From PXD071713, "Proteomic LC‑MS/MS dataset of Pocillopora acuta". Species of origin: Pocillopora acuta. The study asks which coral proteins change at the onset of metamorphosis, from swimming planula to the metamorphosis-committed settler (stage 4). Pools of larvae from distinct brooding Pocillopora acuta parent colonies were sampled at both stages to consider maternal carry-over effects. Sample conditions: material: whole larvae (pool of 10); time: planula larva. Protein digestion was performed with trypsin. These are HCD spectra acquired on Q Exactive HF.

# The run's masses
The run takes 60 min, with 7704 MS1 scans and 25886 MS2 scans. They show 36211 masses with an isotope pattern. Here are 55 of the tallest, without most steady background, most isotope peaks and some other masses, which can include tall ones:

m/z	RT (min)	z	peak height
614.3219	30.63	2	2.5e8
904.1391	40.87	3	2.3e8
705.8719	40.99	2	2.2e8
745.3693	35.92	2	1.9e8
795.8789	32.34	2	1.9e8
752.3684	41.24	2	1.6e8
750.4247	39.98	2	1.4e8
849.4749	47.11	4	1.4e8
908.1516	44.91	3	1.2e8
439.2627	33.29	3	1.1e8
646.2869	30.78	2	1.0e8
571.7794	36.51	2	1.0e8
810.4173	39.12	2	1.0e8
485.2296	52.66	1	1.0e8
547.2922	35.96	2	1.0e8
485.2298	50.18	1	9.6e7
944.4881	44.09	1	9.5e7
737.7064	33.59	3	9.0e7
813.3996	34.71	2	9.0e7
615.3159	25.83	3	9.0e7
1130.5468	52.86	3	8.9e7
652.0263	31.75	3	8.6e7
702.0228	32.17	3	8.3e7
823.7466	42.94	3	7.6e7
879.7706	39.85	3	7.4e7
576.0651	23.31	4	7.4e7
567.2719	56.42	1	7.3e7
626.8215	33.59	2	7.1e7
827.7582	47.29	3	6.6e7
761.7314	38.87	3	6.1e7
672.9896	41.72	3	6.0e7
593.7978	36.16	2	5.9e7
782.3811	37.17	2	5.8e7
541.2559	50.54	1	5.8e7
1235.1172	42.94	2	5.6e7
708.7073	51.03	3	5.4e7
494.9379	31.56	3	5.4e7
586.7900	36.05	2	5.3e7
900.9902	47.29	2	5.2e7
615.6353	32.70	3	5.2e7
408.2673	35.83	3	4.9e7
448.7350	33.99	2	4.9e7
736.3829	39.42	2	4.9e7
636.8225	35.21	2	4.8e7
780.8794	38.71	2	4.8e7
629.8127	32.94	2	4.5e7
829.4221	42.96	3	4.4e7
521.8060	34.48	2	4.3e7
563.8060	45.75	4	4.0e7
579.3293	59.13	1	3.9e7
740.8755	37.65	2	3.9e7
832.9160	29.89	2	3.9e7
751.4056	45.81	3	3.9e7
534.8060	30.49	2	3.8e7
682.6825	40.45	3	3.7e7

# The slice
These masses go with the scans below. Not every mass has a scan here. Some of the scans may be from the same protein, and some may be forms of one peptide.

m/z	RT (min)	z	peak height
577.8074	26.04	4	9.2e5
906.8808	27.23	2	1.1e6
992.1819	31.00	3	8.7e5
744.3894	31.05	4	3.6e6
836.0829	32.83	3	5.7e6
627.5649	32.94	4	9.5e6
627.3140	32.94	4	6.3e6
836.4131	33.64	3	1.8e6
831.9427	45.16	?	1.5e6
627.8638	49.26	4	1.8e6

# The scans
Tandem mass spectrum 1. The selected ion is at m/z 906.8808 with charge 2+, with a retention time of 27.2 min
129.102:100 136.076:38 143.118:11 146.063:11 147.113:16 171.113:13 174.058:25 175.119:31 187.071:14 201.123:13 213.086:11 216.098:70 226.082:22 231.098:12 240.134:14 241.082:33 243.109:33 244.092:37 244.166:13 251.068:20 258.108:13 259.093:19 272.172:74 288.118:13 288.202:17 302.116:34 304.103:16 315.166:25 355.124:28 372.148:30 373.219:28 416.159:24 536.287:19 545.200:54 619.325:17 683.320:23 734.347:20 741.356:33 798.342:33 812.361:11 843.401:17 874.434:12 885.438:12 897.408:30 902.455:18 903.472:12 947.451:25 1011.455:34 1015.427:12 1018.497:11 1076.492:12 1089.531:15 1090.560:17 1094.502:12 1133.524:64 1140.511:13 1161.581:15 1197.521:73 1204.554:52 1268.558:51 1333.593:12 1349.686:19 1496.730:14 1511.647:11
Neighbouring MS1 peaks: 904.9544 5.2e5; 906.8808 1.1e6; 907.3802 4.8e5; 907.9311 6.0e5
Proposed peptide: (ac)-MQNEAGENVDM(ox)YTPR
Estimated confidence: 99%
Other candidates: none
From: 40S ribosomal protein S21 (pdam_00003718, A0A3M6UEI4, Pocillopora damicornis)
Peak labels: Imm-Y (136.076) | a1+ (146.063) | b1+ (174.058) | y1+ (175.119) | internal-EAG (258.108) | y2+ (272.172) | b2+ (302.116) | y3+ (373.219) | b3+ (416.159) | y4+ (536.287) | b4+ (545.200) | y5+ (683.320) | y6-CH4SO+ (734.347) | y6+ (798.342) | y7+ (897.408) | y8+ (1011.455) | b9+ (1015.427) | y10-CH4SO+ (1133.524) | y9+ (1140.511) | y10+ (1197.521) | y11-CH4SO+ (1204.554) | y11+ (1268.558) | y12-CH4SO+ (1333.593) | y13+ (1511.647)

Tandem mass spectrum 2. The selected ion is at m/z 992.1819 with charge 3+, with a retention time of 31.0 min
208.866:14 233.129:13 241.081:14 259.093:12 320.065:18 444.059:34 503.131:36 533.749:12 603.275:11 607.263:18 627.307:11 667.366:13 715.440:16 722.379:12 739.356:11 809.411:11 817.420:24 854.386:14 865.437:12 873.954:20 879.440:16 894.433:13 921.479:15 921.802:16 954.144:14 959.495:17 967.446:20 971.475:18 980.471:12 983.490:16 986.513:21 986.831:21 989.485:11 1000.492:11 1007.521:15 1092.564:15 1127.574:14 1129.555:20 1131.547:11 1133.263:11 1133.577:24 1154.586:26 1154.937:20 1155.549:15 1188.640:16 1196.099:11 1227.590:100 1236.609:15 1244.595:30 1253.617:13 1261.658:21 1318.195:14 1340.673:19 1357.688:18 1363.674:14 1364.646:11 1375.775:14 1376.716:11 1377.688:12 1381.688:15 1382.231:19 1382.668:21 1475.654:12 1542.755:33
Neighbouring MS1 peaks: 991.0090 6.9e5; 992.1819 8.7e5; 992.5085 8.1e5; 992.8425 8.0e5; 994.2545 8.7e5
Proposed peptide: VIGAKDHASVQLNVGQIDETGRFTGSFK
Estimated confidence: 90%
Other candidates: none
From: 40S ribosomal protein S21 (pdam_00003718, A0A3M6UEI4, Pocillopora damicornis)
Peak labels: b13++ (667.366) | y9-NH3+ (983.490) | p-NH3+++ (986.513) | y21++ (1127.574) | y10+ (1129.555) | y22++ (1196.099) | y11+ (1244.595) | y23++ (1253.617) | y12-NH3+ (1340.673) | y12+ (1357.688) | y26++ (1381.688) | y14+ (1542.755)

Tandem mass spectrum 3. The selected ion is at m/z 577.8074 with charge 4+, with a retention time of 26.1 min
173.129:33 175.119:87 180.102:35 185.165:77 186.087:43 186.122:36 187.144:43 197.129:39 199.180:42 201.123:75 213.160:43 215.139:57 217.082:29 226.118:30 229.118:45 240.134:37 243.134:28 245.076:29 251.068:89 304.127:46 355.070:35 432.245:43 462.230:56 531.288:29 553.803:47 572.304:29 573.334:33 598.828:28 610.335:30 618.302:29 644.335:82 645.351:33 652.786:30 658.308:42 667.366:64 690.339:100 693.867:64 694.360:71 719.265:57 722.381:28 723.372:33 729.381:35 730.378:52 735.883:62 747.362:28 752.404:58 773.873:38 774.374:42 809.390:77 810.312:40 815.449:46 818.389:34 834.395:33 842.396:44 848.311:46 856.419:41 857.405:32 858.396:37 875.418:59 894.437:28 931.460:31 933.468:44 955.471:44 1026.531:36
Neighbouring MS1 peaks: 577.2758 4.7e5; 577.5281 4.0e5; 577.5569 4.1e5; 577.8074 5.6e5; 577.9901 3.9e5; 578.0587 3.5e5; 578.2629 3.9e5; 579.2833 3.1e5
Proposed peptide: VIGAKDHASVQLNVGQIDETGR via the M+1 peak
Estimated confidence: 90%
Other candidates: none
From: 40S ribosomal protein S21 (pdam_00003718, A0A3M6UEI4, Pocillopora damicornis)
Peak labels: y1+ (175.119) | a2+ (185.165) | b2+ (213.160) | y4+ (462.230) | b11++ (553.803) | b12++ (610.335) | b13++ (667.366) | y6+ (690.339) | y7+ (818.389) | y8-H2O+ (857.405) | y8-NH3+ (858.396) | y8+ (875.418)

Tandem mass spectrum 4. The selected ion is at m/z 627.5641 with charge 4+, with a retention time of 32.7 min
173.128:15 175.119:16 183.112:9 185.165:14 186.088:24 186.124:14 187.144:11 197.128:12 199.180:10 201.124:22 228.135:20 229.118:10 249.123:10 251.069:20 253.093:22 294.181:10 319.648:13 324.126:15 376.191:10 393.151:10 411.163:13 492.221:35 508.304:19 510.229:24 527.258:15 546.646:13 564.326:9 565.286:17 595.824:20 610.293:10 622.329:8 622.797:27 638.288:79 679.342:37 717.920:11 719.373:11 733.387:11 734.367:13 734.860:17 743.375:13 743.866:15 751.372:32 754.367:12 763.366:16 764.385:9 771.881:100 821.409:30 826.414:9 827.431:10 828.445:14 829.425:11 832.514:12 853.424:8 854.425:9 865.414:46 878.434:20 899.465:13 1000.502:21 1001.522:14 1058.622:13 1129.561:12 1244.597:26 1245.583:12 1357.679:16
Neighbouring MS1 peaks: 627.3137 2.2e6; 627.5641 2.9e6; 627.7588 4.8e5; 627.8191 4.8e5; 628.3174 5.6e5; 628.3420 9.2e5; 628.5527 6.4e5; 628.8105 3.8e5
Proposed peptide: DHASVQLNVGQIDETGRFTGSFK via the M+1 peak
Estimated confidence: 99%
Other candidates: none
From: 40S ribosomal protein S21 (pdam_00003718, A0A3M6UEI4, Pocillopora damicornis)
Peak labels: internal-GQ (186.088) | internal-ID-CO (201.124) | internal-VQ (228.135) | internal-ID (229.118) | internal-FT (249.123) | b2+ (253.093) | y2+ (294.181) | b6++ (319.648) | b3+ (324.126) | b7++ (376.191) | b4-H2O+ (393.151) | b4+ (411.163) | b5-H2O+ (492.221) | b5+ (510.229) | y10++ (565.286) | a6+ (610.293) | y11++ (622.797) | b6+ (638.288) | y12++ (679.342) | y13-H2O++ (734.367) | y13-NH3++ (734.860) | y13++ (743.375) | b7+ (751.372) | y14-NH3++ (763.366) | y14++ (771.881) | y15++ (821.409) | b8+ (865.414) | y16++ (878.434) | y8+ (899.465) | y10+ (1129.561) | y11+ (1244.597) | y12+ (1357.679)

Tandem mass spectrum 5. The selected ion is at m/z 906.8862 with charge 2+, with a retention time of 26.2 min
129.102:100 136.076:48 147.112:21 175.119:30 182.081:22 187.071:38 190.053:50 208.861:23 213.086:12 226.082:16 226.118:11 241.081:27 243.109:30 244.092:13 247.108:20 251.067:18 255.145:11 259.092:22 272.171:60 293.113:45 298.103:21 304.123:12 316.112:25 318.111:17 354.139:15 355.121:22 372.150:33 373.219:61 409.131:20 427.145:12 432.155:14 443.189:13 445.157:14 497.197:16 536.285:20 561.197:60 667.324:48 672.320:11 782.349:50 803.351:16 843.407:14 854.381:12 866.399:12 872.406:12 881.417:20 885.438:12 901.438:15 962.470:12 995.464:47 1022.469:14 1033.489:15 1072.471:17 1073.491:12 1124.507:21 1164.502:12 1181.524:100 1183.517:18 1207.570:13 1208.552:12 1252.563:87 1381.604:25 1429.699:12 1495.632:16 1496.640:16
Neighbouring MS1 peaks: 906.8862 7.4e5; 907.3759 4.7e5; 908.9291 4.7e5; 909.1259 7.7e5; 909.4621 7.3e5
Same precursor as scan 1. A modification may sit on another residue here, which would move the fragments between the two sites. The peaks in common include that scan's y1+, y2+, y3+ and y4+.
Proposed peptide: (ac)-M(ox)QNEAGENVDMYTPR
Estimated confidence: 90%
Other candidates: none
From: 40S ribosomal protein S21 (pdam_00003718, A0A3M6UEI4, Pocillopora damicornis)
Peak labels: Imm-Y (136.076) | y1+ (175.119) | internal-GE (187.071) | b1+ (190.053) | internal-NE-H2O (226.082) | internal-QN (243.109) | internal-NE (244.092) | y2-NH3+ (255.145) | y2+ (272.171) | b2+ (318.111) | internal-QNE-H2O (354.139) | internal-QNE (372.150) | y3+ (373.219) | b3+ (432.155) | internal-QNEA (443.189) | b4-CH4SO+ (497.197) | y4+ (536.285) | b4+ (561.197) | y5+ (667.324) | y6+ (782.349) | y14-H2O++ (803.351) | y7+ (881.417) | y8+ (995.464) | y9+ (1124.507) | y10-NH3+ (1164.502) | y10+ (1181.524) | y11+ (1252.563) | y12+ (1381.604) | y13+ (1495.632) | y13+ isotope (1496.640)

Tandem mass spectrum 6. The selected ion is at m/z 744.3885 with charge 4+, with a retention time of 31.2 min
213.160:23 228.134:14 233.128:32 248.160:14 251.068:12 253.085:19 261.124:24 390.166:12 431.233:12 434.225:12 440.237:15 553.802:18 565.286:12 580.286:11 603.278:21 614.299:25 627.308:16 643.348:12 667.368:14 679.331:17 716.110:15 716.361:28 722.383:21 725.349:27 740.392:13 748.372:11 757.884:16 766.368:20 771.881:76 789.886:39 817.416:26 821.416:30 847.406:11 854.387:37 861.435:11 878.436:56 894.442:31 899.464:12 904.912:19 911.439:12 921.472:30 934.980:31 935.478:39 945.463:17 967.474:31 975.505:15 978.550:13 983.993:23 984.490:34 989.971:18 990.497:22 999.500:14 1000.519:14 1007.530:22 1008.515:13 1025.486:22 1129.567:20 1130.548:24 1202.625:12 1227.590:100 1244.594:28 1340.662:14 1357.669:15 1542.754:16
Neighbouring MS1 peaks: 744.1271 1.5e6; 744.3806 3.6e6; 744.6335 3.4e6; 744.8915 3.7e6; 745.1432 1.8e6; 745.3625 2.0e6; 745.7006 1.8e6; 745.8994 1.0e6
Same neutral mass as scan 2, at another charge and at about the same time. Shared peaks include scan 2's b13++, y10+, y11+, y12+ and y14+.
Proposed peptide: VIGAKDHASVQLNVGQIDETGRFTGSFK
Estimated confidence: 90%
Other candidates: none
From: 40S ribosomal protein S21 (pdam_00003718, A0A3M6UEI4, Pocillopora damicornis)
Peak labels: b2+ (213.160) | b9-H2O++ (431.233) | b9++ (440.237) | b11++ (553.802) | y10++ (565.286) | b13++ (667.368) | y12++ (679.331) | y14++ (771.881) | y15++ (821.416) | y16++ (878.436) | y8+ (899.464) | y26+++ (921.472) | y17++ (934.980) | y17++ isotope (935.478) | b10+ (978.550) | y18-NH3++ (990.497) | y9+ (1000.519) | y10+ (1129.567) | y11+ (1244.594) | y12-NH3+ (1340.662) | y12+ (1357.669) | y14+ (1542.754)

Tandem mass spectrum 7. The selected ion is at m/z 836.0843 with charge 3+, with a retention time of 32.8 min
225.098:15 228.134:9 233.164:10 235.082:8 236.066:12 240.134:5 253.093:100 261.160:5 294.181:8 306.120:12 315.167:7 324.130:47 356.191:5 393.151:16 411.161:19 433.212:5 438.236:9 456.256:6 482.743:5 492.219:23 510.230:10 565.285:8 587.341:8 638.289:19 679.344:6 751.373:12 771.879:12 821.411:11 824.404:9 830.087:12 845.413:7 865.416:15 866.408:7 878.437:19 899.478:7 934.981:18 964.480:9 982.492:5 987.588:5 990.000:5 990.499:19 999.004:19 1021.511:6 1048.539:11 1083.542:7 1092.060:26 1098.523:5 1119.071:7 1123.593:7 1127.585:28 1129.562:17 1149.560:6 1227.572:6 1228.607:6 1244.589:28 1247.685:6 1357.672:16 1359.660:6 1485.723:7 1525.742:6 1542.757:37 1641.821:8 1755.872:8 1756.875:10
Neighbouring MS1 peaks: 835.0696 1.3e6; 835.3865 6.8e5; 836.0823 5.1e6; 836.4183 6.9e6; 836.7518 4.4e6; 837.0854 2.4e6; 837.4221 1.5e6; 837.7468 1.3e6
Compared with scan 2, this peptide measures about 468.29 Da lighter. Recurring here: scan 2's y10+, y11+, y12+, y14+ and y21++. Shifted by that mass, divided by the ion's charge: that scan's b13++ to 433.212 (b8++ here).
Proposed peptide: DHASVQLNVGQIDETGRFTGSFK
Estimated confidence: 99%
Other candidates: none
From: 40S ribosomal protein S21 (pdam_00003718, A0A3M6UEI4, Pocillopora damicornis)
Peak labels: a2+ (225.098) | internal-VQ (228.134) | b2-H2O+ (235.082) | b2+ (253.093) | y2+ (294.181) | b3-H2O+ (306.120) | internal-SVQ (315.167) | b3+ (324.130) | internal-QLN (356.191) | b4-H2O+ (393.151) | b4+ (411.161) | b8++ (433.212) | y4+ (438.236) | b9++ (482.743) | b5-H2O+ (492.219) | b5+ (510.230) | y10++ (565.285) | b6+ (638.289) | y12++ (679.344) | b7+ (751.373) | y14++ (771.879) | y15++ (821.411) | p-H2O+++ (830.087) | b8+ (865.416) | y16++ (878.437) | y8+ (899.478) | y17++ (934.981) | b9+ (964.480) | y18-H2O++ (990.000) | y18-NH3++ (990.499) | y18++ (999.004) | b10+ (1021.511) | y19++ (1048.539) | y20-NH3++ (1083.542) | y20++ (1092.060) | b21-NH3++ (1098.523) | y21-NH3++ (1119.071) | y21++ (1127.585) | y10+ (1129.562) | b11+ (1149.560) | y11-NH3+ (1227.572) | y11+ (1244.589) | y12+ (1357.672) | b13-H2O+ (1359.660) | y13+ (1485.723) | y14-NH3+ (1525.742) | y14+ (1542.757) | y15+ (1641.821) | y16+ (1755.872) | y16+ isotope (1756.875)

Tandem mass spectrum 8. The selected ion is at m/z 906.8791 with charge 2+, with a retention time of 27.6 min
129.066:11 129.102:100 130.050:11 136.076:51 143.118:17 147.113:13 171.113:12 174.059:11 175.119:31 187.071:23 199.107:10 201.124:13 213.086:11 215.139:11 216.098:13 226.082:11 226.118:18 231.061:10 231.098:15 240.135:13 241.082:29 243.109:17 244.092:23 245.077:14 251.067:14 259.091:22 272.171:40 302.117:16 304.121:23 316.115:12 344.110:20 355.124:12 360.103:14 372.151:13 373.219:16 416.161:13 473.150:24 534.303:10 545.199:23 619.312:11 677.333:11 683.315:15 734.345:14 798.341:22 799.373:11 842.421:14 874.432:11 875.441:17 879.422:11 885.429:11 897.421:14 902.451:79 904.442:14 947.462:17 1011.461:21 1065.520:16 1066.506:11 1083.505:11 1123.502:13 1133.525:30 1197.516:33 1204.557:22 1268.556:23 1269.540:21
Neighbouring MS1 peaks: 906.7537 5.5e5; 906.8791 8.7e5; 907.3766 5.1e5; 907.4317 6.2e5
The same precursor as scan 1 and at about the same time. The peaks in common include that scan's y2+, y3+, y5+, y6+, y7+, y8+, y10+ and y11+.
Proposed peptide: (ac)-MQNEAGENVDM(ox)YTPR
Estimated confidence: 99%
Other candidates: none
From: 40S ribosomal protein S21 (pdam_00003718, A0A3M6UEI4, Pocillopora damicornis)
Peak labels: Imm-Y (136.076) | b1+ (174.059) | y1+ (175.119) | y2+ (272.171) | b2+ (302.117) | internal-QNE (372.151) | y3+ (373.219) | b3+ (416.161) | b4+ (545.199) | y5+ (683.315) | y6-CH4SO+ (734.345) | y6+ (798.341) | y7+ (897.421) | y8-CH4SO+ (947.462) | y8+ (1011.461) | y10-CH4SO+ (1133.525) | y10+ (1197.516) | y11-CH4SO+ (1204.557) | y11+ (1268.556)

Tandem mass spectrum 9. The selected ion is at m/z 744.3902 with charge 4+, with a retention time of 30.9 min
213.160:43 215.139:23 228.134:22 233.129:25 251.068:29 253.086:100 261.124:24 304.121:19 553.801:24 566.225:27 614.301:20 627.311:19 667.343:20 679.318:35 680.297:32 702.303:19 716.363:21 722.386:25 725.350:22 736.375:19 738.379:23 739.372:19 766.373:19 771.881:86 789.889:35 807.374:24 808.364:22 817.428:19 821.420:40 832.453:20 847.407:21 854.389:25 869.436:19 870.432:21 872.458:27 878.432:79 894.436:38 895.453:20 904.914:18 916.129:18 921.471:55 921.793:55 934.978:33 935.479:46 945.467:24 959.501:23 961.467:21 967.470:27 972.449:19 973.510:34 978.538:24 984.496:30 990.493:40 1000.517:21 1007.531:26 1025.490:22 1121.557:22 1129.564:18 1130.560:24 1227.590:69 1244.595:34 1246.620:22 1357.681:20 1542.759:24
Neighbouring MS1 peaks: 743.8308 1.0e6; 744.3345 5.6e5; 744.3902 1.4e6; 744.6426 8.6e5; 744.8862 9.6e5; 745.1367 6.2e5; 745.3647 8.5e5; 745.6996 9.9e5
Same precursor as scan 6 and at about the same time. The peaks in common include that scan's y11+, y12+, y14+, y14++, y15++, y16++, y17++ and y26+++.
Proposed peptide: VIGAKDHASVQLNVGQIDETGRFTGSFK
Estimated confidence: 90%
Other candidates: none
From: 40S ribosomal protein S21 (pdam_00003718, A0A3M6UEI4, Pocillopora damicornis)
Peak labels: b2+ (213.160) | b11++ (553.801) | y14++ (771.881) | y15++ (821.420) | y16-H2O++ (869.436) | y16++ (878.432) | y26+++ (921.471) | y17++ (934.978) | y17++ isotope (935.479) | b10+ (978.538) | y18-NH3++ (990.493) | y9+ (1000.517) | y10+ (1129.564) | y10+ isotope (1130.560) | y11+ (1244.595) | y12+ (1357.681) | y14+ (1542.759)

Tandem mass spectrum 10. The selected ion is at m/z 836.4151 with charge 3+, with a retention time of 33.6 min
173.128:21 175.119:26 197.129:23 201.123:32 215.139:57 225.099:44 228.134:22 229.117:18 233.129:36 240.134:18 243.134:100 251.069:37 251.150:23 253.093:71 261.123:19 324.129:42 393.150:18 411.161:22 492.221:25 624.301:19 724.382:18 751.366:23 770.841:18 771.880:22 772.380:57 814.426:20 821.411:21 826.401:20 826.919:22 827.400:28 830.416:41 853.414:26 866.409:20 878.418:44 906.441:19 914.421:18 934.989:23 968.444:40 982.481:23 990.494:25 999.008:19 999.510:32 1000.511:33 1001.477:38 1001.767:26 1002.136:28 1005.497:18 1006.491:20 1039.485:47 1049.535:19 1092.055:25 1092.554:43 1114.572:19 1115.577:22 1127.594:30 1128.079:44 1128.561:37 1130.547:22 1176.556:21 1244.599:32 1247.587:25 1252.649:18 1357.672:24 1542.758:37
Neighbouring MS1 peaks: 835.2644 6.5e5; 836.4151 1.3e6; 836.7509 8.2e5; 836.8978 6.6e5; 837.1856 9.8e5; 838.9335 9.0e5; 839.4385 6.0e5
Proposed peptide: DHASVQLNVGQIDETGRFTGSFK via the M+1 peak
Estimated confidence: 85%
Other candidates: DHASVQLN(deam)VGQIDETGRFTGSFK (prob. 10%)
A deamidated peptide is hard to tell from a heavier isotope of the unmodified one.
From: 40S ribosomal protein S21 (pdam_00003718, A0A3M6UEI4, Pocillopora damicornis)
Peak labels (first sequence): a2+ (225.099) | b2+ (253.093) | b3+ (324.129) | b4-H2O+ (393.150) | b4+ (411.161) | b5-H2O+ (492.221) | b7+ (751.366) | y14++ (771.880) | y14++ isotope (772.380) | y15++ (821.411) | p-NH3+++ (830.416) | y17++ (934.989) | y18-NH3++ (990.494) | y18++ (999.008) | y18++ isotope (999.510) | y9+ (1000.511) | y20++ (1092.055) | y20++ isotope (1092.554) | y21++ (1127.594) | y11+ (1244.599) | y12+ (1357.672) | y14+ (1542.758)

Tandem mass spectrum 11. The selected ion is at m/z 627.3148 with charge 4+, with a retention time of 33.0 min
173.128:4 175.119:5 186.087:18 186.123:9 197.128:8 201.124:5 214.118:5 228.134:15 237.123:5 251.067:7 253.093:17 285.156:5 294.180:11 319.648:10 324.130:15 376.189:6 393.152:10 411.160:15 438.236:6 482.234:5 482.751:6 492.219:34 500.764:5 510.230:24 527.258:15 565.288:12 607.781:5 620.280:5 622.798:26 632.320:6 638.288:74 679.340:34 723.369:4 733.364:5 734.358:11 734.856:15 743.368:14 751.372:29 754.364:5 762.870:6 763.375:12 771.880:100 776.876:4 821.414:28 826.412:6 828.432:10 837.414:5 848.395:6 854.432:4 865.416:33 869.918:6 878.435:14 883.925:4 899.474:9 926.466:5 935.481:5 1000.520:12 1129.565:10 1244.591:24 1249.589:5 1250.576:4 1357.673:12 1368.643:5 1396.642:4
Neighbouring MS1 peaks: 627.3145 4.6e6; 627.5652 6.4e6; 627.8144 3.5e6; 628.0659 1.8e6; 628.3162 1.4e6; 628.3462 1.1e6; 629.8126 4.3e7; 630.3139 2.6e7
The same neutral mass as scan 7, at another charge and at about the same time. Shared peaks include that scan's y10+, y10++, y11+, y12+, y12++, y14++, y15++ and y16++.
Proposed peptide: DHASVQLNVGQIDETGRFTGSFK
Estimated confidence: 99%
Other candidates: none
From: 40S ribosomal protein S21 (pdam_00003718, A0A3M6UEI4, Pocillopora damicornis)
Peak labels: internal-GQ (186.087) | internal-NV-CO (186.123) | internal-NV (214.118) | internal-VQ (228.134) | b2+ (253.093) | internal-VGQ (285.156) | y2+ (294.180) | b6++ (319.648) | b3+ (324.130) | b7++ (376.189) | b4-H2O+ (393.152) | b4+ (411.160) | y4+ (438.236) | a5+ (482.234) | b9++ (482.751) | b5-H2O+ (492.219) | y9++ (500.764) | b5+ (510.230) | y10++ (565.288) | b6-H2O+ (620.280) | y11++ (622.798) | b6+ (638.288) | y12++ (679.340) | b7-H2O+ (733.364) | y13-NH3++ (734.856) | y13++ (743.368) | b7+ (751.372) | y14-H2O++ (762.870) | y14++ (771.880) | y15++ (821.414) | b8-NH3+ (848.395) | b8+ (865.416) | y16-NH3++ (869.918) | y16++ (878.435) | y8+ (899.474) | y17-NH3++ (926.466) | y9+ (1000.520) | y10+ (1129.565) | y11+ (1244.591) | y12+ (1357.673)

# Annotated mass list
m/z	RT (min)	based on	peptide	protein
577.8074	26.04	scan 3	VIGAKDHASVQLNVGQIDETGR via the M+1 peak	40S ribosomal protein S21 (A0A3M6UEI4)
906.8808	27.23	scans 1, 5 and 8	(ac)-MQNEAGENVDM(ox)YTPR	40S ribosomal protein S21 (A0A3M6UEI4)
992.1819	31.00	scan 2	VIGAKDHASVQLNVGQIDETGRFTGSFK	40S ribosomal protein S21 (A0A3M6UEI4)
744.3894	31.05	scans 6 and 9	VIGAKDHASVQLNVGQIDETGRFTGSFK	40S ribosomal protein S21 (A0A3M6UEI4)
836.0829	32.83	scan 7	DHASVQLNVGQIDETGRFTGSFK	40S ribosomal protein S21 (A0A3M6UEI4)
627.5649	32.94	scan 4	DHASVQLNVGQIDETGRFTGSFK via the M+1 peak	40S ribosomal protein S21 (A0A3M6UEI4)
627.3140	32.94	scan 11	DHASVQLNVGQIDETGRFTGSFK	40S ribosomal protein S21 (A0A3M6UEI4)
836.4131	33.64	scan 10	DHASVQLNVGQIDETGRFTGSFK via the M+1 peak	40S ribosomal protein S21 (A0A3M6UEI4)
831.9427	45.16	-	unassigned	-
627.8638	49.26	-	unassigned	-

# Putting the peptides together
- Scans 1, 2, 3, 4, 5, 6, 7, 8, 9, 10 and 11: 4 peptides of 40S ribosomal protein S21 (pdam_00003718, A0A3M6UEI4, Pocillopora damicornis). These scans cover residues 1-15 and 23-50 of its 84 residues.